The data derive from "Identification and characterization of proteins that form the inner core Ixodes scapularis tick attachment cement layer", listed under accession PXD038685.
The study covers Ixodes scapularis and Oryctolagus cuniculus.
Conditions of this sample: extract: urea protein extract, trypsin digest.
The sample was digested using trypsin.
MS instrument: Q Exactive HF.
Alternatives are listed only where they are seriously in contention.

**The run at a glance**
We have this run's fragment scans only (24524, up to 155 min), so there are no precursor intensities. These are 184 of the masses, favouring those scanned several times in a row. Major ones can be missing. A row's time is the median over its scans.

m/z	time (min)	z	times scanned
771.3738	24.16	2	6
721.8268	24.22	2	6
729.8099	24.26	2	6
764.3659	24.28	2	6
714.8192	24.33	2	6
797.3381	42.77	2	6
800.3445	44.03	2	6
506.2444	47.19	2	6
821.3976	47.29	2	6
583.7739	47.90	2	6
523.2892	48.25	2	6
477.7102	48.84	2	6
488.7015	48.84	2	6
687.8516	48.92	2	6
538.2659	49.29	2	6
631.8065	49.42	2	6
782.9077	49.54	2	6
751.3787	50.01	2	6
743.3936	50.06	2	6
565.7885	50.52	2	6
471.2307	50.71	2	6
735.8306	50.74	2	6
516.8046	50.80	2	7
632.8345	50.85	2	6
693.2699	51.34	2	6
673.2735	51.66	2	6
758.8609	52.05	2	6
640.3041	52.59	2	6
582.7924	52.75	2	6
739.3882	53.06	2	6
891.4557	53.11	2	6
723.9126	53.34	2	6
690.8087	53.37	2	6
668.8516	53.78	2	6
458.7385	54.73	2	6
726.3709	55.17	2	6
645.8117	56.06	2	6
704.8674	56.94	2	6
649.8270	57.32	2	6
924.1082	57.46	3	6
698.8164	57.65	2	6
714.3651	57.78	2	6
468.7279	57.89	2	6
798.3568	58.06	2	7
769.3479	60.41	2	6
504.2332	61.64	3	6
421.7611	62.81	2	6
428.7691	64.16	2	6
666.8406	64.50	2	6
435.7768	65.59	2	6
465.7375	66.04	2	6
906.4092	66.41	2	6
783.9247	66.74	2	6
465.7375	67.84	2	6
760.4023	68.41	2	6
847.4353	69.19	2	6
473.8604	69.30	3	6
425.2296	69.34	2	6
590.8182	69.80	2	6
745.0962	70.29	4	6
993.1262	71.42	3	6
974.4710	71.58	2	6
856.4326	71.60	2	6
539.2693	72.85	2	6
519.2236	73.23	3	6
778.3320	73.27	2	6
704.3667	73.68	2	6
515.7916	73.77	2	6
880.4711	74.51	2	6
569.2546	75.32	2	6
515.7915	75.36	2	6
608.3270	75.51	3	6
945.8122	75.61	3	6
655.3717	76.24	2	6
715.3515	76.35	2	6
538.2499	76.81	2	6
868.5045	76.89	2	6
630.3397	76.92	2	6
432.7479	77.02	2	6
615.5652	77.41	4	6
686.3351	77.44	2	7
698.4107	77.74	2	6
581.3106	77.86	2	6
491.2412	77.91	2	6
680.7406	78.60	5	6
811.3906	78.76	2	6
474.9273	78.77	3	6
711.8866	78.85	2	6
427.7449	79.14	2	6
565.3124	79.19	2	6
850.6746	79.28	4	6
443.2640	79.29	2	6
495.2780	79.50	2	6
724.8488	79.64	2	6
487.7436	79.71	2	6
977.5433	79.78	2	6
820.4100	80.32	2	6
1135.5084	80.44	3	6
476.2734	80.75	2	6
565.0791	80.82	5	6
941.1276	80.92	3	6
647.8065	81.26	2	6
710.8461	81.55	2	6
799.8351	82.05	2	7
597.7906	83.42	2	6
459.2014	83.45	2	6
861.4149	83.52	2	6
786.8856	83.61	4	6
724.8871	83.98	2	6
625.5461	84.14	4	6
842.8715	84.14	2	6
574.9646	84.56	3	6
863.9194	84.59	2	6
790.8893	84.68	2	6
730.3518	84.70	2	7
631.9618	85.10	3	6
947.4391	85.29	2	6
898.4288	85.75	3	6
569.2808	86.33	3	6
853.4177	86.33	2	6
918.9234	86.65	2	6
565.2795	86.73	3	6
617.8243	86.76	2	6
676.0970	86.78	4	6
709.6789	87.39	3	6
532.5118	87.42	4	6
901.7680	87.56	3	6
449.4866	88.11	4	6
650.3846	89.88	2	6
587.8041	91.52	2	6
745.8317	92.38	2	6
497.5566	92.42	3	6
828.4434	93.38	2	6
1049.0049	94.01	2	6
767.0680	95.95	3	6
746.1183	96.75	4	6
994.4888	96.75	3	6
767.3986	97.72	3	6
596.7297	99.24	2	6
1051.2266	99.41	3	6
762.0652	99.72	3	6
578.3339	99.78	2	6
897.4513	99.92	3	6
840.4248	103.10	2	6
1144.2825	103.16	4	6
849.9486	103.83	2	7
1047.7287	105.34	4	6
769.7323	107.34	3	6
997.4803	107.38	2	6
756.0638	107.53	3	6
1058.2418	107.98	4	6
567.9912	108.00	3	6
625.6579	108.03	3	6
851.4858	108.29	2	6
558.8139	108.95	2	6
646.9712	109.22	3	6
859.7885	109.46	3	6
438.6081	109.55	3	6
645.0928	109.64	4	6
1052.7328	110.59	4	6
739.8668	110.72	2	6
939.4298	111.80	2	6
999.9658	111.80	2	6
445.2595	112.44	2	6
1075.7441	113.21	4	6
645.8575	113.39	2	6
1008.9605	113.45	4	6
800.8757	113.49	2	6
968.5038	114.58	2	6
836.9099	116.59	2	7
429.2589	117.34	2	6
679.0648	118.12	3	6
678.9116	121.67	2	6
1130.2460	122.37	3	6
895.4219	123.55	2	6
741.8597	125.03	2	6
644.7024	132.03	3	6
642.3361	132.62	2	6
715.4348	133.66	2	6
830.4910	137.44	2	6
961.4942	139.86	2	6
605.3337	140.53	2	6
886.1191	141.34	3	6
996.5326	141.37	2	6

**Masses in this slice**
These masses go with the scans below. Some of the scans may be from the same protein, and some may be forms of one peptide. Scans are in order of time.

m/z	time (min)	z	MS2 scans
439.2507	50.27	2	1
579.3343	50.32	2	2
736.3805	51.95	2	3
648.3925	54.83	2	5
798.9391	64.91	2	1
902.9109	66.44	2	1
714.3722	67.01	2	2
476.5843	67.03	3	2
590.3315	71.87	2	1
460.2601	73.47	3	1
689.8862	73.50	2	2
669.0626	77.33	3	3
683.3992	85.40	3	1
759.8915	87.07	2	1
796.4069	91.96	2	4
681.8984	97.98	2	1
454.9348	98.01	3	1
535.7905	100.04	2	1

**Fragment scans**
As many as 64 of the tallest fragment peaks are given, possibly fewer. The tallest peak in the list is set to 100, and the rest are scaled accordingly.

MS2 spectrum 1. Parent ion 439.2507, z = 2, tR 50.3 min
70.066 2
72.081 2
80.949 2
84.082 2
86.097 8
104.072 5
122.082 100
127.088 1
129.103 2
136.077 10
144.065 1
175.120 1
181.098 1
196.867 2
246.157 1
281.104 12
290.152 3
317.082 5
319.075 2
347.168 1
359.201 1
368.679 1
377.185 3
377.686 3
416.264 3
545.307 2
Candidate: LGYQAVAR - 90%
Matched peaks:
70.066 2 ?
72.081 2 immonium V
80.949 2 ?
84.082 2 ?
86.097 8 immonium L/I
104.072 5 ?
122.082 100 ?
127.088 1 ?
129.103 2 ?
136.077 10 immonium Y
144.065 1 ?
175.120 1 y1
181.098 1 ?
196.867 2 ?
246.157 1 y2
281.104 12 ?
290.152 3 ?
317.082 5 ?
319.075 2 ?
347.168 1 ?
359.201 1 ?
368.679 1 ?
377.185 3 ?
377.686 3 ?
416.264 3 y4
545.307 2 ?

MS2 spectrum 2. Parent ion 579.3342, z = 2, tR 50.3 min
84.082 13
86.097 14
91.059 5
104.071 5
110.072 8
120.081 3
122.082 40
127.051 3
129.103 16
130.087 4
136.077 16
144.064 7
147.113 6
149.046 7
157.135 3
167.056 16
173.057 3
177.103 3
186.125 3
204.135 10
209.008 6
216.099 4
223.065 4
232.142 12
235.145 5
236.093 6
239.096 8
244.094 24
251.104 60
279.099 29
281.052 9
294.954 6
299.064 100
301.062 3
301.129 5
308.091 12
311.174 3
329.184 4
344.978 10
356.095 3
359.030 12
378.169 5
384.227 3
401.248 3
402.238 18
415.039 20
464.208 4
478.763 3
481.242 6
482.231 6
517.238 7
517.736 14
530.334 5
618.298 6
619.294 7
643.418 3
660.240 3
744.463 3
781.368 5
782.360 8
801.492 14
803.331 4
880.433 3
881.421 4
Candidate: GDALGTLKPGTK - 98%
Matched peaks:
84.082 13 immonium K-NH3
86.097 14 immonium L/I
91.059 5 ?
104.071 5 ?
110.072 8 ?
120.081 3 ?
122.082 40 ?
127.051 3 ?
129.103 16 y1-H2O
130.087 4 y1-NH3
136.077 16 ?
144.064 7 ?
147.113 6 y1
149.046 7 ?
157.135 3 ?
167.056 16 ?
173.057 3 b2
177.103 3 ?
186.125 3 ?
204.135 10 ?
209.008 6 ?
216.099 4 a3
223.065 4 ?
232.142 12 ?
235.145 5 ?
236.093 6 ?
239.096 8 ?
244.094 24 b3
251.104 60 ?
279.099 29 ?
281.052 9 ?
294.954 6 ?
299.064 100 ?
301.062 3 ?
301.129 5 ?
308.091 12 ?
311.174 3 ?
329.184 4 ?
344.978 10 ?
356.095 3 ?
359.030 12 ?
378.169 5 ?
384.227 3 y4-H2O
401.248 3 y8++
402.238 18 y4
415.039 20 ?
464.208 4 ?
478.763 3 ?
481.242 6 ?
482.231 6 ?
517.238 7 ?
517.736 14 ?
530.334 5 y5
618.298 6 ?
619.294 7 ?
643.418 3 y6
660.240 3 ?
744.463 3 y7
781.368 5 ?
782.360 8 ?
801.492 14 y8
803.331 4 ?
880.433 3 ?
881.421 4 ?
Looks chimeric with: DYVYHYNGK/2 at m/z 579.77, with y2 at 204.135, b2 at 279.099, b3 at 378.169, y4 at 481.242, y6 at 781.368, y7 at 880.433

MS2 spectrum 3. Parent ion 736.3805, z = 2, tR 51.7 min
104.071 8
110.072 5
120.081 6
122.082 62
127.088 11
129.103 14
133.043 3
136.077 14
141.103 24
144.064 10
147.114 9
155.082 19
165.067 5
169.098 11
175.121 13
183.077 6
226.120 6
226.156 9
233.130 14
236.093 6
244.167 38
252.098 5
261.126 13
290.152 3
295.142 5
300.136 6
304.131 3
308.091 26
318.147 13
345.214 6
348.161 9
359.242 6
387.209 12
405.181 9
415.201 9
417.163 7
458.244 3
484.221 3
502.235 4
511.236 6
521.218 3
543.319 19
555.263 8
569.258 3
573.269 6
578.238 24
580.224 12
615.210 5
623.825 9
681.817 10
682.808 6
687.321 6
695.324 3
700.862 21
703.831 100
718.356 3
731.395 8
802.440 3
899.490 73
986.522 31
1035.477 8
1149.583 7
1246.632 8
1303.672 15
Candidate: APGPYSPASTPTTPK - 99%
Matched peaks:
104.071 8 ?
110.072 5 ?
120.081 6 ?
122.082 62 ?
127.088 11 ?
129.103 14 y1-H2O
133.043 3 ?
136.077 14 immonium Y
141.103 24 a2
144.064 10 ?
147.114 9 y1
155.082 19 ?
165.067 5 ?
169.098 11 b2
175.121 13 ?
183.077 6 ?
226.120 6 b3
226.156 9 y2-H2O
233.130 14 ?
236.093 6 ?
244.167 38 y2
252.098 5 ?
261.126 13 ?
290.152 3 ?
295.142 5 ?
300.136 6 ?
304.131 3 ?
308.091 26 ?
318.147 13 GPY internal
345.214 6 y3
348.161 9 ?
359.242 6 ?
387.209 12 ?
405.181 9 GPYS internal
415.201 9 PGPY internal
417.163 7 ?
458.244 3 ?
484.221 3 ?
502.235 4 PGPYS internal
511.236 6 ?
521.218 3 ?
543.319 19 y5
555.263 8 b6-H2O
569.258 3 ?
573.269 6 b6
578.238 24 ?
580.224 12 ?
615.210 5 ?
623.825 9 y12++
681.817 10 ?
682.808 6 ?
687.321 6 ?
695.324 3 ?
700.862 21 y14++
703.831 100 ?
718.356 3 ?
731.395 8 y7
802.440 3 y8
899.490 73 y9
986.522 31 y10
1035.477 8 ?
1149.583 7 y11
1246.632 8 y12
1303.672 15 y13

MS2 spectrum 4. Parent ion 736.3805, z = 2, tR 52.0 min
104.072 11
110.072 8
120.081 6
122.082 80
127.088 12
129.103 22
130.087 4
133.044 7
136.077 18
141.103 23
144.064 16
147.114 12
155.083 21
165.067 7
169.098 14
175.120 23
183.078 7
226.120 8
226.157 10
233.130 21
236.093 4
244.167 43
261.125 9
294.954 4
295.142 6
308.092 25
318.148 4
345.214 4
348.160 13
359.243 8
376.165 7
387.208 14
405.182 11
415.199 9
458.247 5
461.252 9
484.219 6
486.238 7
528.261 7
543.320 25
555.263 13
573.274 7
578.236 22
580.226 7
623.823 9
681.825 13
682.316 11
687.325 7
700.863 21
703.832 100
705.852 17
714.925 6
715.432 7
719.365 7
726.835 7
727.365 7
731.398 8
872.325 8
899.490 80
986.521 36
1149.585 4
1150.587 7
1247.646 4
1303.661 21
The same precursor as scan 3 and at about the same time. Recurring here: that scan's y5, y7, y9, y10, y11, y12++, y13 and y14++.
Candidate: APGPYSPASTPTTPK - 99%
Matched peaks:
104.072 11 ?
110.072 8 ?
120.081 6 ?
122.082 80 ?
127.088 12 ?
129.103 22 y1-H2O
130.087 4 y1-NH3
133.044 7 ?
136.077 18 immonium Y
141.103 23 a2
144.064 16 ?
147.114 12 y1
155.083 21 ?
165.067 7 ?
169.098 14 b2
175.120 23 ?
183.078 7 ?
226.120 8 b3
226.157 10 y2-H2O
233.130 21 ?
236.093 4 ?
244.167 43 y2
261.125 9 ?
294.954 4 ?
295.142 6 ?
308.092 25 ?
318.148 4 GPY internal
345.214 4 y3
348.160 13 PYS internal
359.243 8 ?
376.165 7 ?
387.208 14 ?
405.182 11 GPYS internal
415.199 9 PGPY internal
458.247 5 ?
461.252 9 ?
484.219 6 ?
486.238 7 b5
528.261 7 ?
543.320 25 y5
555.263 13 b6-H2O
573.274 7 b6
578.236 22 ?
580.226 7 ?
623.823 9 y12++
681.825 13 ?
682.316 11 ?
687.325 7 ?
700.863 21 y14++
703.832 100 ?
705.852 17 ?
714.925 6 ?
715.432 7 ?
719.365 7 ?
726.835 7 ?
727.365 7 ?
731.398 8 y7
872.325 8 ?
899.490 80 y9
986.521 36 y10
1149.585 4 y11
1150.587 7 ?
1247.646 4 ?
1303.661 21 y13

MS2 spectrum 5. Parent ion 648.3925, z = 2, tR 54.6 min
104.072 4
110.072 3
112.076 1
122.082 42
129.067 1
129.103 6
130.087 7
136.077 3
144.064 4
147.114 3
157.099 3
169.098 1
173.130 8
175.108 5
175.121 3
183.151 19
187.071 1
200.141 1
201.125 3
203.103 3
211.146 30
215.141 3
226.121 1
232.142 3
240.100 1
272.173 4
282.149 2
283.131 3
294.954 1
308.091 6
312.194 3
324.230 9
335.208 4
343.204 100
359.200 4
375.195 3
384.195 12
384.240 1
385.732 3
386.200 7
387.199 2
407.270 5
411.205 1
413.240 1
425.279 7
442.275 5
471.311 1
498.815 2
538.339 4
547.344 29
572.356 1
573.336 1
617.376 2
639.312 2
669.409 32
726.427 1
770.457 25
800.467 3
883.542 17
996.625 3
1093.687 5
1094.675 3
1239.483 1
Candidate: TTPLITPTAKPR - 99%
Matched peaks:
104.072 4 ?
110.072 3 ?
112.076 1 ?
122.082 42 ?
129.067 1 ?
129.103 6 ?
130.087 7 ?
136.077 3 ?
144.064 4 ?
147.114 3 ?
157.099 3 ?
169.098 1 ?
173.130 8 ?
175.108 5 a2
175.121 3 y1
183.151 19 ?
187.071 1 ?
200.141 1 ?
201.125 3 ?
203.103 3 b2
211.146 30 ?
215.141 3 ?
226.121 1 ?
232.142 3 ?
240.100 1 ?
272.173 4 y2
282.149 2 b3-H2O
283.131 3 ?
294.954 1 ?
308.091 6 ?
312.194 3 TPL internal
324.230 9 PLI internal
335.208 4 y6++
343.204 100 ?
359.200 4 ?
375.195 3 ?
384.195 12 ?
384.240 1 ?
385.732 3 y7++
386.200 7 ?
387.199 2 ?
407.270 5 ?
411.205 1 ?
413.240 1 b4
425.279 7 TPLI internal
442.275 5 y8++
471.311 1 y4
498.815 2 y9++
538.339 4 y10-H2O++
547.344 29 y10++
572.356 1 y5
573.336 1 ?
617.376 2 ?
639.312 2 ?
669.409 32 y6
726.427 1 ?
770.457 25 y7
800.467 3 ?
883.542 17 y8
996.625 3 y9
1093.687 5 y10
1094.675 3 ?
1239.483 1 ?

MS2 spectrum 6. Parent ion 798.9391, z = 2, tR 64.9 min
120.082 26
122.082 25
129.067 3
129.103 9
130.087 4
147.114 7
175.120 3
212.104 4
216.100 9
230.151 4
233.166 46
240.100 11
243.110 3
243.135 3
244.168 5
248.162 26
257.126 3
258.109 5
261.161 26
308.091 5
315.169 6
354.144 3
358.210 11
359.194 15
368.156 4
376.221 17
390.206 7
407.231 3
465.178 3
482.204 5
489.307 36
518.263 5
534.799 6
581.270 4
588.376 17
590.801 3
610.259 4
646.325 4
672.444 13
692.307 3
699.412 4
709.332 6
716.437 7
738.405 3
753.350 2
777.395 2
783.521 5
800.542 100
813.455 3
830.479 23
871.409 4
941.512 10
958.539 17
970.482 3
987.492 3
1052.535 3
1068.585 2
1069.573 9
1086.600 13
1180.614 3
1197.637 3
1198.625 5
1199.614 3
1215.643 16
Candidate: unidentified

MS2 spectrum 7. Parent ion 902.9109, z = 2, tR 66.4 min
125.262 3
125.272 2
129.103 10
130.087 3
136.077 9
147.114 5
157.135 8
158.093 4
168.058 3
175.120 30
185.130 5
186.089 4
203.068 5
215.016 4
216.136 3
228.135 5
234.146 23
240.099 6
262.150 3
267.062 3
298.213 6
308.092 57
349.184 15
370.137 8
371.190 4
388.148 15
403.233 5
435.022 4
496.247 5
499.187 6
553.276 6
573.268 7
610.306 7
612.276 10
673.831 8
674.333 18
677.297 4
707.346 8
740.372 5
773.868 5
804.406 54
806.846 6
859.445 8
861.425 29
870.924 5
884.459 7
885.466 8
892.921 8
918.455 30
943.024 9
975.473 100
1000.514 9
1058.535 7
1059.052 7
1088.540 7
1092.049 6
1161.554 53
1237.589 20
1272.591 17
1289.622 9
Candidate: SDGQQQWGGGPPGGFSSR - 99%
Matched peaks:
125.262 3 ?
125.272 2 ?
129.103 10 ?
130.087 3 ?
136.077 9 ?
147.114 5 ?
157.135 8 ?
158.093 4 y1-NH3
168.058 3 ?
175.120 30 y1
185.130 5 ?
186.089 4 GQ internal
203.068 5 b2
215.016 4 ?
216.136 3 ?
228.135 5 ?
234.146 23 ?
240.099 6 ?
262.150 3 y2
267.062 3 ?
298.213 6 ?
308.092 57 ?
349.184 15 y3
370.137 8 b4-H2O
371.190 4 ?
388.148 15 b4
403.233 5 ?
435.022 4 ?
496.247 5 y4
499.187 6 b5-NH3
553.276 6 y5
573.268 7 ?
610.306 7 y6
612.276 10 ?
673.831 8 ?
674.333 18 ?
677.297 4 ?
707.346 8 y7
740.372 5 ?
773.868 5 ?
804.406 54 y8
806.846 6 ?
859.445 8 ?
861.425 29 y9
870.924 5 ?
884.459 7 ?
885.466 8 ?
892.921 8 ?
918.455 30 y10
943.024 9 ?
975.473 100 y11
1000.514 9 ?
1058.535 7 ?
1059.052 7 ?
1088.540 7 ?
1092.049 6 ?
1161.554 53 y12
1237.589 20 ?
1272.591 17 y13-NH3
1289.622 9 y13

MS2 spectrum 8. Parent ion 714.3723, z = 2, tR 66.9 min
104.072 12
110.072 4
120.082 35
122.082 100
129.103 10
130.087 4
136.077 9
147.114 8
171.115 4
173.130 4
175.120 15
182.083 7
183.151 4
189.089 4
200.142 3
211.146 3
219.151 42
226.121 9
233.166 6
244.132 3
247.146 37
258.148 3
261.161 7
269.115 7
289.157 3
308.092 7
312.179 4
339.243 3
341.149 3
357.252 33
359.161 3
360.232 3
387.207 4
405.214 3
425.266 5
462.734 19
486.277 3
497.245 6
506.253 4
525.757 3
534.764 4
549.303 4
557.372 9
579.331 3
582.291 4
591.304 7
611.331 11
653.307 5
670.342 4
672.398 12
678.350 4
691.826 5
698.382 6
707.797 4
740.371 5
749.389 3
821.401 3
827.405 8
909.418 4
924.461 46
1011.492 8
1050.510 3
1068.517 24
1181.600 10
Candidate: VFLGSPSEGELHR - 99%
Matched peaks:
104.072 12 ?
110.072 4 immonium H
120.082 35 immonium F
122.082 100 ?
129.103 10 ?
130.087 4 ?
136.077 9 ?
147.114 8 ?
171.115 4 LG internal
173.130 4 ?
175.120 15 y1
182.083 7 ?
183.151 4 ?
189.089 4 ?
200.142 3 ?
211.146 3 ?
219.151 42 a2
226.121 9 ?
233.166 6 FL-CO internal
244.132 3 ?
247.146 37 b2
258.148 3 LGS internal
261.161 7 FL internal
269.115 7 ?
289.157 3 ?
308.092 7 ?
312.179 4 y2
339.243 3 ?
341.149 3 ?
357.252 33 ?
359.161 3 ?
360.232 3 b3
387.207 4 ?
405.214 3 FLGS internal
425.266 5 y3
462.734 19 y8++
486.277 3 b5-H2O
497.245 6 y9-H2O++
506.253 4 y9++
525.757 3 y10-H2O++
534.764 4 y10++
549.303 4 ?
557.372 9 ?
579.331 3 ?
582.291 4 ?
591.304 7 y11++
611.331 11 y5
653.307 5 ?
670.342 4 ?
672.398 12 ?
678.350 4 ?
691.826 5 ?
698.382 6 ?
707.797 4 ?
740.371 5 y6
749.389 3 ?
821.401 3 ?
827.405 8 y7
909.418 4 ?
924.461 46 y8
1011.492 8 y9
1050.510 3 y10-H2O
1068.517 24 y10
1181.600 10 y11

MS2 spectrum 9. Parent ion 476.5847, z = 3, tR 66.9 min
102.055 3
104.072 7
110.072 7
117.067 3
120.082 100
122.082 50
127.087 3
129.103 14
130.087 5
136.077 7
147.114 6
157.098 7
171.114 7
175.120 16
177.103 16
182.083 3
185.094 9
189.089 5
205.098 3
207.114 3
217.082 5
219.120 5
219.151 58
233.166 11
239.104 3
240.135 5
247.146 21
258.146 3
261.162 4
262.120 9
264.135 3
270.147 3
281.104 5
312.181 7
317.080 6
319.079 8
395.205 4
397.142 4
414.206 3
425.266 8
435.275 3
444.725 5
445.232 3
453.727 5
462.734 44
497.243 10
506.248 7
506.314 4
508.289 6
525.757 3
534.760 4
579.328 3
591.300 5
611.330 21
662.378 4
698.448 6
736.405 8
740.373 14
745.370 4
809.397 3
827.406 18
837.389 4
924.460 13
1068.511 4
Same neutral mass as scan 8, in a different charge state and at about the same time. Shared peaks include scan 8's y6, y7, y8, y8++, y9++, y10, y10++ and y11++.
Candidate: VFLGSPSEGELHR - 99%
Matched peaks:
102.055 3 immonium E
104.072 7 ?
110.072 7 immonium H
117.067 3 ?
120.082 100 immonium F
122.082 50 ?
127.087 3 ?
129.103 14 ?
130.087 5 ?
136.077 7 ?
147.114 6 ?
157.098 7 SP-CO internal
171.114 7 LG internal
175.120 16 y1
177.103 16 ?
182.083 3 ?
185.094 9 SP internal
189.089 5 SE-CO internal
205.098 3 ?
207.114 3 ?
217.082 5 SE internal
219.120 5 ?
219.151 58 a2
233.166 11 FL-CO internal
239.104 3 ?
240.135 5 LGS-H2O internal
247.146 21 b2
258.146 3 LGS internal
261.162 4 FL internal
262.120 9 ?
264.135 3 ?
270.147 3 ?
281.104 5 ?
312.181 7 y2
317.080 6 ?
319.079 8 ?
395.205 4 ?
397.142 4 ?
414.206 3 y7++
425.266 8 y3
435.275 3 ?
444.725 5 ?
445.232 3 ?
453.727 5 y8-H2O++
462.734 44 y8++
497.243 10 y9-H2O++
506.248 7 y9++
506.314 4 ?
508.289 6 ?
525.757 3 y10-H2O++
534.760 4 y10++
579.328 3 ?
591.300 5 y11++
611.330 21 y5
662.378 4 ?
698.448 6 ?
736.405 8 ?
740.373 14 y6
745.370 4 ?
809.397 3 y7-H2O
827.406 18 y7
837.389 4 ?
924.460 13 y8
1068.511 4 y10

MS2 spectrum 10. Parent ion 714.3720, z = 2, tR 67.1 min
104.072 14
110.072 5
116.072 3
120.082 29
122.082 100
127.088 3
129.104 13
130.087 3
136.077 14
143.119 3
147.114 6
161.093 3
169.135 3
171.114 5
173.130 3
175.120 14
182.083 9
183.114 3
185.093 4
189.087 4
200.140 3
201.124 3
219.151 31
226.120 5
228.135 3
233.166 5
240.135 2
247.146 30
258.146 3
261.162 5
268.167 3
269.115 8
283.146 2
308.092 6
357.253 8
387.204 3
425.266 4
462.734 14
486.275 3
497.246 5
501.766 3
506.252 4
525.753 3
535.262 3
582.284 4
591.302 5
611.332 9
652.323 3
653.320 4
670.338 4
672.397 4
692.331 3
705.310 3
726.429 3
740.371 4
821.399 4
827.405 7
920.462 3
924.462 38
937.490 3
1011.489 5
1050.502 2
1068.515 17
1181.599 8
The same precursor as scan 8 and at about the same time. Shared peaks include scan 8's y7, y8, y8++, y9, y9++, y10, y11 and y11++.
Candidate: VFLGSPSEGELHR - 99%
Matched peaks:
104.072 14 ?
110.072 5 immonium H
116.072 3 ?
120.082 29 immonium F
122.082 100 ?
127.088 3 ?
129.104 13 ?
130.087 3 ?
136.077 14 ?
143.119 3 LG-CO internal
147.114 6 ?
161.093 3 ?
169.135 3 ?
171.114 5 LG internal
173.130 3 ?
175.120 14 y1
182.083 9 ?
183.114 3 ?
185.093 4 SP internal
189.087 4 ?
200.140 3 ?
201.124 3 ?
219.151 31 a2
226.120 5 ?
228.135 3 ?
233.166 5 FL-CO internal
240.135 2 LGS-H2O internal
247.146 30 b2
258.146 3 LGS internal
261.162 5 FL internal
268.167 3 ?
269.115 8 ?
283.146 2 ?
308.092 6 ?
357.253 8 ?
387.204 3 ?
425.266 4 y3
462.734 14 y8++
486.275 3 b5-H2O
497.246 5 y9-H2O++
501.766 3 ?
506.252 4 y9++
525.753 3 y10-H2O++
535.262 3 ?
582.284 4 ?
591.302 5 y11++
611.332 9 y5
652.323 3 ?
653.320 4 ?
670.338 4 ?
672.397 4 ?
692.331 3 ?
705.310 3 ?
726.429 3 ?
740.371 4 y6
821.399 4 ?
827.405 7 y7
920.462 3 ?
924.462 38 y8
937.490 3 ?
1011.489 5 y9
1050.502 2 y10-H2O
1068.515 17 y10
1181.599 8 y11

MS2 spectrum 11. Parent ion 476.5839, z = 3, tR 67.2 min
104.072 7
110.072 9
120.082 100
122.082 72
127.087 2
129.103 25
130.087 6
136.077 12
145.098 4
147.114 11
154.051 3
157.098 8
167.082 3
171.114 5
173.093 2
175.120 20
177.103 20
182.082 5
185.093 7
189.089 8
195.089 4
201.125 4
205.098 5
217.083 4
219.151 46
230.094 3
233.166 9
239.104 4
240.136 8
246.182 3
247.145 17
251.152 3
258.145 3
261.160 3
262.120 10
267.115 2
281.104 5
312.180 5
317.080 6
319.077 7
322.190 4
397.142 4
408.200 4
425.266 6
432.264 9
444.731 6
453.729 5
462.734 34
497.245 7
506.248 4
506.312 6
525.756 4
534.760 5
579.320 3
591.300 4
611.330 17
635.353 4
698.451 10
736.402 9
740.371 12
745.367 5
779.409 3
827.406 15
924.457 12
Same neutral mass as scan 8, at another charge and at about the same time. Recurring here: scan 8's y5, y6, y7, y8, y8++, y9++, y10++ and y11++.
Candidate: VFLGSPSEGELHR - 99%
Matched peaks:
104.072 7 ?
110.072 9 immonium H
120.082 100 immonium F
122.082 72 ?
127.087 2 ?
129.103 25 ?
130.087 6 ?
136.077 12 ?
145.098 4 ?
147.114 11 ?
154.051 3 ?
157.098 8 SP-CO internal
167.082 3 SP-H2O internal
171.114 5 LG internal
173.093 2 ?
175.120 20 y1
177.103 20 ?
182.082 5 ?
185.093 7 SP internal
189.089 8 SE-CO internal
195.089 4 ?
201.125 4 ?
205.098 5 ?
217.083 4 SE internal
219.151 46 a2
230.094 3 ?
233.166 9 FL-CO internal
239.104 4 ?
240.136 8 LGS-H2O internal
246.182 3 ?
247.145 17 b2
251.152 3 LH internal
258.145 3 LGS internal
261.160 3 FL internal
262.120 10 ?
267.115 2 ?
281.104 5 ?
312.180 5 y2
317.080 6 ?
319.077 7 ?
322.190 4 ?
397.142 4 ?
408.200 4 ?
425.266 6 y3
432.264 9 ?
444.731 6 ?
453.729 5 y8-H2O++
462.734 34 y8++
497.245 7 y9-H2O++
506.248 4 y9++
506.312 6 ?
525.756 4 y10-H2O++
534.760 5 y10++
579.320 3 ?
591.300 4 y11++
611.330 17 y5
635.353 4 ?
698.451 10 ?
736.402 9 ?
740.371 12 y6
745.367 5 ?
779.409 3 ?
827.406 15 y7
924.457 12 y8

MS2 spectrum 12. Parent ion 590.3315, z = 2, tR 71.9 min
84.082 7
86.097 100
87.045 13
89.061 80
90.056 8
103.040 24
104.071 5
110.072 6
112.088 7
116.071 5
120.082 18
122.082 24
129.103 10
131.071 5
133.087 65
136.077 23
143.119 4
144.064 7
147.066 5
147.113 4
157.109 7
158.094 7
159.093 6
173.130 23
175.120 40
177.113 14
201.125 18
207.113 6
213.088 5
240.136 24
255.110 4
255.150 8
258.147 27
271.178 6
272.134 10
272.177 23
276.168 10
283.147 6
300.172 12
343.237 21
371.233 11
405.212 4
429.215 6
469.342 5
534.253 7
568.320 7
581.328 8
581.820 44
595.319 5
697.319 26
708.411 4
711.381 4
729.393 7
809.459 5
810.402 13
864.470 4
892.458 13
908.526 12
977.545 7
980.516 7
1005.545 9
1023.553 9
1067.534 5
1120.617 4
Candidate: RDVTIGSYLR - 99%
Matched peaks:
84.082 7 ?
86.097 100 immonium L/I
87.045 13 ?
89.061 80 ?
90.056 8 ?
103.040 24 ?
104.071 5 ?
110.072 6 ?
112.088 7 immonium R-NH3
116.071 5 ?
120.082 18 ?
122.082 24 ?
129.103 10 ?
131.071 5 ?
133.087 65 ?
136.077 23 immonium Y
143.119 4 ?
144.064 7 ?
147.066 5 ?
147.113 4 ?
157.109 7 y1-H2O
158.094 7 y1-NH3
159.093 6 ?
173.130 23 ?
175.120 40 y1
177.113 14 ?
201.125 18 ?
207.113 6 ?
213.088 5 ?
240.136 24 ?
255.110 4 b2-NH3
255.150 8 ?
258.147 27 ?
271.178 6 y2-NH3
272.134 10 b2
272.177 23 ?
276.168 10 ?
283.147 6 ?
300.172 12 ?
343.237 21 ?
371.233 11 ?
405.212 4 ?
429.215 6 ?
469.342 5 ?
534.253 7 ?
568.320 7 b5-NH3
581.328 8 parent-H2O++
581.820 44 parent-NH3++
595.319 5 y5
697.319 26 ?
708.411 4 y6
711.381 4 b7-H2O
729.393 7 b7
809.459 5 y7
810.402 13 ?
864.470 4 ?
892.458 13 b8
908.526 12 y8
977.545 7 a9
980.516 7 ?
1005.545 9 b9
1023.553 9 y9
1067.534 5 ?
1120.617 4 ?
Looks chimeric with: ISGLIYEETR/2 at m/z 590.82, with b2 at 201.125, b3 at 258.147, y2 at 276.168, b4 at 371.233, y3 at 405.212, y4 at 534.253, y5 at 697.319, y6 at 810.402, y8 at 980.516

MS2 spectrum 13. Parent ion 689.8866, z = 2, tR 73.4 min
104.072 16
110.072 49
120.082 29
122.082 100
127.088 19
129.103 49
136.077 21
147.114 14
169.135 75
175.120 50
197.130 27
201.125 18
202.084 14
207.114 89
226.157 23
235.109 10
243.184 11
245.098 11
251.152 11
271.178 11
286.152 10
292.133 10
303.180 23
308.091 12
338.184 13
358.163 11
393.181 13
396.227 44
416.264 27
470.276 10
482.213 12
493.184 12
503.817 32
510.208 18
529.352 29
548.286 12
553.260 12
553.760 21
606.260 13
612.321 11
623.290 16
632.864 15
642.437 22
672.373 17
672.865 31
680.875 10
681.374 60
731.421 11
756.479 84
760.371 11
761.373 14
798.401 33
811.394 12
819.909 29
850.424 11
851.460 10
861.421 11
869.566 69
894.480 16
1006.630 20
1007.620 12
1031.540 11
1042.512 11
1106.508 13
Candidate: NSGNHLNLLIQR - 99%
Matched peaks:
104.072 16 ?
110.072 49 immonium H
120.082 29 ?
122.082 100 ?
127.088 19 ?
129.103 49 ?
136.077 21 ?
147.114 14 ?
169.135 75 ?
175.120 50 y1
197.130 27 ?
201.125 18 ?
202.084 14 b2
207.114 89 ?
226.157 23 ?
235.109 10 ?
243.184 11 ?
245.098 11 ?
251.152 11 ?
271.178 11 ?
286.152 10 y2-NH3
292.133 10 ?
303.180 23 y2
308.091 12 ?
338.184 13 ?
358.163 11 ?
393.181 13 ?
396.227 44 ?
416.264 27 y3
470.276 10 ?
482.213 12 a5
493.184 12 b5-NH3
503.817 32 y8++
510.208 18 b5
529.352 29 y4
548.286 12 ?
553.260 12 ?
553.760 21 ?
606.260 13 b6-NH3
612.321 11 ?
623.290 16 b6
632.864 15 y11++
642.437 22 y5
672.373 17 ?
672.865 31 ?
680.875 10 parent-H2O++
681.374 60 parent-NH3++
731.421 11 ?
756.479 84 y6
760.371 11 ?
761.373 14 ?
798.401 33 ?
811.394 12 ?
819.909 29 ?
850.424 11 b8
851.460 10 ?
861.421 11 ?
869.566 69 y7
894.480 16 ?
1006.630 20 y8
1007.620 12 ?
1031.540 11 ?
1042.512 11 ?
1106.508 13 ?

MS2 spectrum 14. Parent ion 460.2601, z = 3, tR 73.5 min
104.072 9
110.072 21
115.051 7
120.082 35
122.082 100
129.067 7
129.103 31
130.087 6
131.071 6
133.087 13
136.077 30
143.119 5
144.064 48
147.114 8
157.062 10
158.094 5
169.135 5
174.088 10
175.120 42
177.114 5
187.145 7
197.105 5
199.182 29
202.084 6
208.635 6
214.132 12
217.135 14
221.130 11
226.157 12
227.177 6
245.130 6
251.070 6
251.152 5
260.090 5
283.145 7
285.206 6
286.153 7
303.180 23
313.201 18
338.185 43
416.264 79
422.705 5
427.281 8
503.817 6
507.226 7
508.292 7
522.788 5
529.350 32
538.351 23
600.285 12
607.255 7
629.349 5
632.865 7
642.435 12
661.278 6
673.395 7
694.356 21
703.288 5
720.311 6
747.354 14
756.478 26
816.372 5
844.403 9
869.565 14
Same neutral mass as scan 13, at another charge and at about the same time. The peaks in common include scan 13's y2, y3, y4, y5, y6, y7, y8++ and y11++.
Candidate: NSGNHLNLLIQR - 99%
Matched peaks:
104.072 9 ?
110.072 21 immonium H
115.051 7 ?
120.082 35 ?
122.082 100 ?
129.067 7 ?
129.103 31 ?
130.087 6 ?
131.071 6 ?
133.087 13 ?
136.077 30 ?
143.119 5 ?
144.064 48 ?
147.114 8 ?
157.062 10 ?
158.094 5 y1-NH3
169.135 5 ?
174.088 10 a2
175.120 42 y1
177.114 5 ?
187.145 7 ?
197.105 5 ?
199.182 29 ?
202.084 6 b2
208.635 6 y3++
214.132 12 ?
217.135 14 ?
221.130 11 ?
226.157 12 ?
227.177 6 ?
245.130 6 ?
251.070 6 ?
251.152 5 ?
260.090 5 ?
283.145 7 ?
285.206 6 ?
286.153 7 y2-NH3
303.180 23 y2
313.201 18 ?
338.185 43 ?
416.264 79 y3
422.705 5 ?
427.281 8 ?
503.817 6 y8++
507.226 7 ?
508.292 7 ?
522.788 5 ?
529.350 32 y4
538.351 23 ?
600.285 12 ?
607.255 7 ?
629.349 5 ?
632.865 7 y11++
642.435 12 y5
661.278 6 ?
673.395 7 ?
694.356 21 ?
703.288 5 ?
720.311 6 b7-NH3
747.354 14 ?
756.478 26 y6
816.372 5 ?
844.403 9 ?
869.565 14 y7

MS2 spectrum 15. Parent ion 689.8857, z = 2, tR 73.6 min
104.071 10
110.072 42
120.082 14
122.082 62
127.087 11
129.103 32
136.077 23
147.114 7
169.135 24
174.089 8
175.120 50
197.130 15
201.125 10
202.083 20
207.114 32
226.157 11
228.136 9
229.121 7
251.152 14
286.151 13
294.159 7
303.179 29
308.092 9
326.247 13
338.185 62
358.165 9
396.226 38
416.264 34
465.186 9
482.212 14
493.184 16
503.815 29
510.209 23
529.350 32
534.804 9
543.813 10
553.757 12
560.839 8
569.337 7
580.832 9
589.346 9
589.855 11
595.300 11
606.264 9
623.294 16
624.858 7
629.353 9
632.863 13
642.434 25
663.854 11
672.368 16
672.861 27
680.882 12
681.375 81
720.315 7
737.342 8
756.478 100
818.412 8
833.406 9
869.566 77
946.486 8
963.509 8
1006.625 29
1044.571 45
The same neutral mass as scan 14, in a different charge state and at about the same time. Shared peaks include that scan's y2, y3, y4, y5, y6, y7, y8++ and y11++.
Candidate: NSGNHLNLLIQR - 99%
Matched peaks:
104.071 10 ?
110.072 42 immonium H
120.082 14 ?
122.082 62 ?
127.087 11 ?
129.103 32 ?
136.077 23 ?
147.114 7 ?
169.135 24 ?
174.089 8 a2
175.120 50 y1
197.130 15 ?
201.125 10 ?
202.083 20 b2
207.114 32 ?
226.157 11 ?
228.136 9 LN internal
229.121 7 ?
251.152 14 HL internal
286.151 13 y2-NH3
294.159 7 ?
303.179 29 y2
308.092 9 ?
326.247 13 ?
338.185 62 ?
358.165 9 ?
396.226 38 ?
416.264 34 y3
465.186 9 ?
482.212 14 a5
493.184 16 b5-NH3
503.815 29 y8++
510.209 23 b5
529.350 32 y4
534.804 9 ?
543.813 10 ?
553.757 12 ?
560.839 8 y9++
569.337 7 ?
580.832 9 y10-NH3++
589.346 9 y10++
589.855 11 ?
595.300 11 a6
606.264 9 b6-NH3
623.294 16 b6
624.858 7 ?
629.353 9 ?
632.863 13 y11++
642.434 25 y5
663.854 11 ?
672.368 16 ?
672.861 27 ?
680.882 12 parent-H2O++
681.375 81 parent-NH3++
720.315 7 b7-NH3
737.342 8 b7
756.478 100 y6
818.412 8 ?
833.406 9 ?
869.566 77 y7
946.486 8 b9-NH3
963.509 8 b9
1006.625 29 y8
1044.571 45 ?

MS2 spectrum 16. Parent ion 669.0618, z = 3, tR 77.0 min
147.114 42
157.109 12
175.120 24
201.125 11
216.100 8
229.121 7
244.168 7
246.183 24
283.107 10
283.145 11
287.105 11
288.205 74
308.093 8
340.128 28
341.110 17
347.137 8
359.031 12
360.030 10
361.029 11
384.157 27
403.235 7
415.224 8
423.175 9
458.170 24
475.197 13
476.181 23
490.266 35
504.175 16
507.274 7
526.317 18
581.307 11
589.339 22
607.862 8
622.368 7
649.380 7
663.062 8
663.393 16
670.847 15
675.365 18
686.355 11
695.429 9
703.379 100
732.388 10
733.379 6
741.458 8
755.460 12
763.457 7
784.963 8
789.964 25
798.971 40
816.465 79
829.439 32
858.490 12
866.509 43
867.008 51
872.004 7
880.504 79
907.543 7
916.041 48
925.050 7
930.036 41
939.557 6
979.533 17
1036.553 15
Candidate: RPVVSVGYVTRPVVSYVK - 90%
Matched peaks:
147.114 42 y1
157.109 12 ?
175.120 24 ?
201.125 11 ?
216.100 8 ?
229.121 7 ?
244.168 7 ?
246.183 24 y2
283.107 10 ?
283.145 11 ?
287.105 11 ?
288.205 74 ?
308.093 8 ?
340.128 28 ?
341.110 17 ?
347.137 8 ?
359.031 12 ?
360.030 10 ?
361.029 11 ?
384.157 27 ?
403.235 7 ?
415.224 8 ?
423.175 9 ?
458.170 24 ?
475.197 13 ?
476.181 23 ?
490.266 35 ?
504.175 16 ?
507.274 7 ?
526.317 18 ?
581.307 11 ?
589.339 22 ?
607.862 8 b11++
622.368 7 ?
649.380 7 ?
663.062 8 parent-H2O+++
663.393 16 parent-NH3+++
670.847 15 ?
675.365 18 ?
686.355 11 ?
695.429 9 b7
703.379 100 ?
732.388 10 ?
733.379 6 ?
741.458 8 ?
755.460 12 b14++
763.457 7 ?
784.963 8 ?
789.964 25 b15-H2O++
798.971 40 b15++
816.465 79 ?
829.439 32 ?
858.490 12 b8
866.509 43 ?
867.008 51 ?
872.004 7 ?
880.504 79 b16++
907.543 7 ?
916.041 48 y17-H2O++
925.050 7 y17++
930.036 41 b17++
939.557 6 b9-H2O
979.533 17 ?
1036.553 15 ?

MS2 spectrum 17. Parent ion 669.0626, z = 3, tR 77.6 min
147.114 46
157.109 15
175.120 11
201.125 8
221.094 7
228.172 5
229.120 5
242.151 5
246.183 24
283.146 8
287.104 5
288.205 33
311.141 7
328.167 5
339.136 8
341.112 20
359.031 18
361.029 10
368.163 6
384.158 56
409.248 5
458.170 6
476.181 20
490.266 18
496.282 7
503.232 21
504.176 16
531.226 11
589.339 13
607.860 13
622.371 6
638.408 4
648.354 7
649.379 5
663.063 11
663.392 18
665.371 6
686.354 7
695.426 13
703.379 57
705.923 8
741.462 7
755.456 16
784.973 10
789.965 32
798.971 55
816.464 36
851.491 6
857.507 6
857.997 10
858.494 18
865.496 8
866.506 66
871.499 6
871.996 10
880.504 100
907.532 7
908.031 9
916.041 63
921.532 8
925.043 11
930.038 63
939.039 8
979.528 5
The same precursor as scan 16. Shared peaks include that scan's b11++, b14++, b15++, b16++, b17++, y1, y2 and y17++.
Candidate: RPVVSVGYVTRPVVSYVK - 99%
Matched peaks:
147.114 46 y1
157.109 15 ?
175.120 11 ?
201.125 8 VT internal
221.094 7 GY internal
228.172 5 y2-H2O
229.120 5 ?
242.151 5 ?
246.183 24 y2
283.146 8 ?
287.104 5 ?
288.205 33 ?
311.141 7 ?
328.167 5 ?
339.136 8 ?
341.112 20 ?
359.031 18 ?
361.029 10 ?
368.163 6 ?
384.158 56 ?
409.248 5 y3
458.170 6 ?
476.181 20 ?
490.266 18 ?
496.282 7 y4
503.232 21 ?
504.176 16 ?
531.226 11 ?
589.339 13 ?
607.860 13 b11++
622.371 6 ?
638.408 4 b6
648.354 7 ?
649.379 5 ?
663.063 11 parent-H2O+++
663.392 18 parent-NH3+++
665.371 6 ?
686.354 7 ?
695.426 13 b7
703.379 57 ?
705.923 8 b13++
741.462 7 ?
755.456 16 b14++
784.973 10 ?
789.965 32 b15-H2O++
798.971 55 b15++
816.464 36 ?
851.491 6 ?
857.507 6 ?
857.997 10 ?
858.494 18 b8
865.496 8 ?
866.506 66 ?
871.499 6 b16-H2O++
871.996 10 b16-NH3++
880.504 100 b16++
907.532 7 ?
908.031 9 ?
916.041 63 y17-H2O++
921.532 8 b17-NH3++
925.043 11 y17++
930.038 63 b17++
939.039 8 ?
979.528 5 ?

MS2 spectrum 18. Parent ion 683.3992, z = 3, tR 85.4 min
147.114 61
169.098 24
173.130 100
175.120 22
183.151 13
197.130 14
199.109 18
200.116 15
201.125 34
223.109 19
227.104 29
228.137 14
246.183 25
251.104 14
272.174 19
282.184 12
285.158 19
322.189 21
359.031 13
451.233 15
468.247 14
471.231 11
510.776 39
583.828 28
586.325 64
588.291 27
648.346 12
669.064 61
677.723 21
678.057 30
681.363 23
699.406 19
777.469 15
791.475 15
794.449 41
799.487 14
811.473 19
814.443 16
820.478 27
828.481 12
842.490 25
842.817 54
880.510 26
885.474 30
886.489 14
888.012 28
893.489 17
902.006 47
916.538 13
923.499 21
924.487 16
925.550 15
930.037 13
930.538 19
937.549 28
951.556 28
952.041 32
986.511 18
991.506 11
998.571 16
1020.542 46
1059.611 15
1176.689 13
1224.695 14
Candidate: no reliable match

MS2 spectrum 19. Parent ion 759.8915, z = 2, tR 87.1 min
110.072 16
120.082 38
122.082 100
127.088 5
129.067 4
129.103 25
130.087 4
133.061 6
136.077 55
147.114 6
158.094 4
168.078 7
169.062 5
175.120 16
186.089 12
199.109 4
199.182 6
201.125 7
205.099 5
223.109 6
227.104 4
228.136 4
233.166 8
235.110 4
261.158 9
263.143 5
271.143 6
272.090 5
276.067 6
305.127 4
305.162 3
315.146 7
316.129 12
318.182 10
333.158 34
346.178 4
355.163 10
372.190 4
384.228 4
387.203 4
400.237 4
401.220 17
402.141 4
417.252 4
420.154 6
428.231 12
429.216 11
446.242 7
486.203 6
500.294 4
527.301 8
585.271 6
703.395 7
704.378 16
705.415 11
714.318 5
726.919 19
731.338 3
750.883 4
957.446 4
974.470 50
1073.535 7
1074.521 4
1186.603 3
Candidate: QGFLVPEQMVENK - 99%
Matched peaks:
110.072 16 ?
120.082 38 immonium F
122.082 100 ?
127.088 5 ?
129.067 4 ?
129.103 25 y1-H2O
130.087 4 y1-NH3
133.061 6 ?
136.077 55 ?
147.114 6 y1
158.094 4 a2
168.078 7 b2-H2O
169.062 5 b2-NH3
175.120 16 ?
186.089 12 b2
199.109 4 ?
199.182 6 ?
201.125 7 ?
205.099 5 ?
223.109 6 ?
227.104 4 ?
228.136 4 ?
233.166 8 ?
235.110 4 ?
261.158 9 y2
263.143 5 ?
271.143 6 ?
272.090 5 ?
276.067 6 ?
305.127 4 ?
305.162 3 a3
315.146 7 b3-H2O
316.129 12 b3-NH3
318.182 10 GFL internal
333.158 34 b3
346.178 4 ?
355.163 10 PEQ internal
372.190 4 y3-H2O
384.228 4 ?
387.203 4 ?
400.237 4 ?
401.220 17 ?
402.141 4 ?
417.252 4 GFLV internal
420.154 6 ?
428.231 12 b4-H2O
429.216 11 b4-NH3
446.242 7 b4
486.203 6 PEQM internal
500.294 4 ?
527.301 8 b5-H2O
585.271 6 PEQMV internal
703.395 7 ?
704.378 16 ?
705.415 11 ?
714.318 5 PEQMVE internal
726.919 19 ?
731.338 3 y6-NH3
750.883 4 parent-H2O++
957.446 4 y8-NH3
974.470 50 y8
1073.535 7 y9
1074.521 4 ?
1186.603 3 ?

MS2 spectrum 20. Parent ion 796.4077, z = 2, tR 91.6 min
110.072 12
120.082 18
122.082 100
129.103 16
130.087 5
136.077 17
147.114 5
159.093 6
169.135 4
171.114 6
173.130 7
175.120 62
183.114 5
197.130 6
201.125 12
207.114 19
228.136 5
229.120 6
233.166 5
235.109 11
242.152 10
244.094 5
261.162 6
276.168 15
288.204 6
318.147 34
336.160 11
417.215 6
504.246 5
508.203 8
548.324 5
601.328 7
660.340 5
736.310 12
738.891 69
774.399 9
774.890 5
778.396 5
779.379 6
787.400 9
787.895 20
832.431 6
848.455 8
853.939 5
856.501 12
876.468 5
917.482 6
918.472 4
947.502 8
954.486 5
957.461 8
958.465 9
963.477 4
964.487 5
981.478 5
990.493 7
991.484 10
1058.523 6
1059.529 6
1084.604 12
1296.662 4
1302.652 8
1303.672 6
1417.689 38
Candidate: MATLSRGDASGRVDR - 40% or other - 60%
Matched peaks:
110.072 12 ?
120.082 18 ?
122.082 100 ?
129.103 16 ?
130.087 5 ?
136.077 17 ?
147.114 5 ?
159.093 6 ?
169.135 4 ?
171.114 6 ?
173.130 7 ?
175.120 62 y1
183.114 5 ?
197.130 6 ?
201.125 12 ?
207.114 19 ?
228.136 5 ?
229.120 6 ?
233.166 5 ?
235.109 11 ?
242.152 10 ?
244.094 5 ?
261.162 6 ?
276.168 15 ?
288.204 6 ?
318.147 34 ?
336.160 11 ?
417.215 6 b4
504.246 5 b5
508.203 8 ?
548.324 5 ?
601.328 7 ?
660.340 5 b6
736.310 12 ?
738.891 69 ?
774.399 9 ?
774.890 5 ?
778.396 5 ?
779.379 6 ?
787.400 9 parent-H2O++
787.895 20 parent-NH3++
832.431 6 ?
848.455 8 ?
853.939 5 ?
856.501 12 ?
876.468 5 ?
917.482 6 ?
918.472 4 ?
947.502 8 ?
954.486 5 ?
957.461 8 ?
958.465 9 ?
963.477 4 ?
964.487 5 ?
981.478 5 ?
990.493 7 ?
991.484 10 ?
1058.523 6 ?
1059.529 6 ?
1084.604 12 ?
1296.662 4 ?
1302.652 8 b13
1303.672 6 ?
1417.689 38 b14

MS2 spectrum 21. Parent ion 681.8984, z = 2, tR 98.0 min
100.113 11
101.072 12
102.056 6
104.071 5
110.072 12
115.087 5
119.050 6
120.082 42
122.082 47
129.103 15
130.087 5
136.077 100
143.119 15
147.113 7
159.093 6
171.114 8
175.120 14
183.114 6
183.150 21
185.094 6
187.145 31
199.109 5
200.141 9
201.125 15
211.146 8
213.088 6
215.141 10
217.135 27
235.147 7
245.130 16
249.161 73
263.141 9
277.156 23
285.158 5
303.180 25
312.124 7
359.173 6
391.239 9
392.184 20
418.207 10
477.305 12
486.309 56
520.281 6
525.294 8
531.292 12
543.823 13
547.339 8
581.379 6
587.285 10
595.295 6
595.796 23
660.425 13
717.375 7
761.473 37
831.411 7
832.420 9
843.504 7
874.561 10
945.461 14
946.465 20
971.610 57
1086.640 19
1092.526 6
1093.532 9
Candidate: YLDPLTLRPFK - 99%
Matched peaks:
100.113 11 ?
101.072 12 ?
102.056 6 ?
104.071 5 ?
110.072 12 ?
115.087 5 ?
119.050 6 ?
120.082 42 immonium F
122.082 47 ?
129.103 15 y1-H2O
130.087 5 y1-NH3
136.077 100 immonium Y
143.119 15 ?
147.113 7 y1
159.093 6 ?
171.114 8 ?
175.120 14 ?
183.114 6 ?
183.150 21 PL-CO internal
185.094 6 DP-CO internal
187.145 31 LT-CO internal
199.109 5 ?
200.141 9 ?
201.125 15 ?
211.146 8 PL internal
213.088 6 DP internal
215.141 10 LT internal
217.135 27 PF-CO internal
235.147 7 ?
245.130 16 PF internal
249.161 73 a2
263.141 9 ?
277.156 23 b2
285.158 5 ?
303.180 25 ?
312.124 7 ?
359.173 6 ?
391.239 9 y3
392.184 20 b3
418.207 10 ?
477.305 12 y8-H2O++
486.309 56 y8++
520.281 6 ?
525.294 8 ?
531.292 12 ?
543.823 13 y9++
547.339 8 y4
581.379 6 PLTLR internal
587.285 10 ?
595.295 6 ?
595.796 23 ?
660.425 13 y5
717.375 7 ?
761.473 37 y6
831.411 7 ?
832.420 9 ?
843.504 7 ?
874.561 10 y7
945.461 14 ?
946.465 20 ?
971.610 57 y8
1086.640 19 y9
1092.526 6 ?
1093.532 9 ?
Looks chimeric with: VAPFNNWLDGAR/2 at m/z 680.35, with b2 at 171.114, y1 at 175.120, y3 at 303.180, y4 at 418.207, y5 at 531.292, y6 at 717.375, y8 at 945.461, y9 at 1092.526

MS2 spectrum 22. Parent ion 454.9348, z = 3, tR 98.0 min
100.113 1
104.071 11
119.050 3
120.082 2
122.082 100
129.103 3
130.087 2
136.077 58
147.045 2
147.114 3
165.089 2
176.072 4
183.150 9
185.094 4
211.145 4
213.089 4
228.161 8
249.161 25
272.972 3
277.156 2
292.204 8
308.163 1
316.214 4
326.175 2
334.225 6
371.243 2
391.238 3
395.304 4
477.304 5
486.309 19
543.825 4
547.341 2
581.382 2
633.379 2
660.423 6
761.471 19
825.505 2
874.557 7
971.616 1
The same neutral mass as scan 21, at another charge and at about the same time. Recurring here: that scan's y3, y4, y5, y6, y7, y8, y8++ and y9++.
Candidate: YLDPLTLRPFK - 99%
Matched peaks:
100.113 1 ?
104.071 11 ?
119.050 3 ?
120.082 2 immonium F
122.082 100 ?
129.103 3 y1-H2O
130.087 2 y1-NH3
136.077 58 immonium Y
147.045 2 ?
147.114 3 y1
165.089 2 ?
176.072 4 ?
183.150 9 PL-CO internal
185.094 4 DP-CO internal
211.145 4 PL internal
213.089 4 DP internal
228.161 8 ?
249.161 25 a2
272.972 3 ?
277.156 2 b2
292.204 8 ?
308.163 1 ?
316.214 4 ?
326.175 2 LDP internal
334.225 6 ?
371.243 2 TLR internal
391.238 3 y3
395.304 4 ?
477.304 5 y8-H2O++
486.309 19 y8++
543.825 4 y9++
547.341 2 y4
581.382 2 PLTLR internal
633.379 2 ?
660.423 6 y5
761.471 19 y6
825.505 2 ?
874.557 7 y7
971.616 1 y8

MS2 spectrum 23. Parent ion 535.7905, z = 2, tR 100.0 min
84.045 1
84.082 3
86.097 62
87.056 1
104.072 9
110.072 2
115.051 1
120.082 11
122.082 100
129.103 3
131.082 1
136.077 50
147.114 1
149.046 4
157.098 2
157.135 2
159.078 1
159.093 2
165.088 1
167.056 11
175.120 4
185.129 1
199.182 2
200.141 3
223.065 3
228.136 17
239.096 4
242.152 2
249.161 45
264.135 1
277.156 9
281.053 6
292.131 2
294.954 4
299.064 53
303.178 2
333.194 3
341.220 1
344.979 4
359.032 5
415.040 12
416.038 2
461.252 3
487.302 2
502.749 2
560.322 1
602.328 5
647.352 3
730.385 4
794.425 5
Candidate: LYFSVGAWK - 99%
Matched peaks:
84.045 1 ?
84.082 3 immonium K-NH3
86.097 62 immonium L/I
87.056 1 ?
104.072 9 ?
110.072 2 ?
115.051 1 ?
120.082 11 immonium F
122.082 100 ?
129.103 3 y1-H2O
131.082 1 ?
136.077 50 immonium Y
147.114 1 y1
149.046 4 ?
157.098 2 VG internal
157.135 2 ?
159.078 1 ?
159.093 2 immonium W
165.088 1 ?
167.056 11 ?
175.120 4 ?
185.129 1 ?
199.182 2 ?
200.141 3 ?
223.065 3 ?
228.136 17 VGA internal
239.096 4 ?
242.152 2 ?
249.161 45 a2
264.135 1 ?
277.156 9 b2
281.053 6 ?
292.131 2 ?
294.954 4 ?
299.064 53 ?
303.178 2 ?
333.194 3 y2
341.220 1 ?
344.979 4 ?
359.032 5 ?
415.040 12 ?
416.038 2 ?
461.252 3 y4
487.302 2 ?
502.749 2 ?
560.322 1 y5
602.328 5 ?
647.352 3 y6
730.385 4 ?
794.425 5 y7

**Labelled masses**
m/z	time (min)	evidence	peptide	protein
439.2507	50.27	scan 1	LGYQAVAR	Putative conserved secreted protein (A0A4D5S5Z3)
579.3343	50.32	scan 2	GDALGTLKPGTK	Putative pdz domain-containing protein (A0A4D5RRB9)
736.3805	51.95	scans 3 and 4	APGPYSPASTPTTPK	Putative pdz domain-containing protein (A0A4D5RRB9)
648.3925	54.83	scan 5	TTPLITPTAKPR	Putative pdz domain-containing protein (A0A4D5RRB9)
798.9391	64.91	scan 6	unknown	-
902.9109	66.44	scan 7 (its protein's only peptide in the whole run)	SDGQQQWGGGPPGGFSSR	Eukaryotic translation initiation factor 4H (A0A4D5RYH6) (rests on one peptide)
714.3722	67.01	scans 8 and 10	VFLGSPSEGELHR	Putative pdz domain-containing protein (A0A4D5RRB9)
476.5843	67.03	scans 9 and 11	VFLGSPSEGELHR	Putative pdz domain-containing protein (A0A4D5RRB9)
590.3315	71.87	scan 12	RDVTIGSYLR	Putative pdz domain-containing protein (A0A4D5RRB9)
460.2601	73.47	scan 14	NSGNHLNLLIQR	Putative pdz domain-containing protein (A0A4D5RRB9)
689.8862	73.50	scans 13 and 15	NSGNHLNLLIQR	Putative pdz domain-containing protein (A0A4D5RRB9)
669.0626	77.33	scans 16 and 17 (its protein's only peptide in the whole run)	RPVVSVGYVTRPVVSYVK	Secreted protein, putative (B7PGH4) (rests on one peptide)
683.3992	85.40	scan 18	unknown	-
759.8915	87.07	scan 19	QGFLVPEQMVENK	Putative pdz domain-containing protein (A0A4D5RRB9)
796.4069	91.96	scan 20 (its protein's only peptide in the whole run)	MATLSRGDASGRVDR (only a guess)	Uncharacterized protein (B7PUL3), if the peptide is right (rests on one peptide)
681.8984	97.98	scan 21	YLDPLTLRPFK	Putative conserved secreted protein (A0A4D5S5Z3)
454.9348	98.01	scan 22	YLDPLTLRPFK	Putative conserved secreted protein (A0A4D5S5Z3)
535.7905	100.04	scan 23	LYFSVGAWK	Putative conserved secreted protein (A0A4D5S5Z3)

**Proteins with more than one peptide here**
- Scans 1, 21, 22 and 23: 3 peptides of Putative conserved secreted protein (A0A4D5S5Z3). These scans cover residues 48-58, 140-148 and 179-186 of its 212 residues.
- Scans 2, 3, 4, 5, 8, 9, 10, 11, 12, 13, 14, 15 and 19: 7 peptides of Putative pdz domain-containing protein (A0A4D5RRB9). These scans cover residues 27-39, 65-91, 149-161, 178-199 and 306-317 of its 395 residues.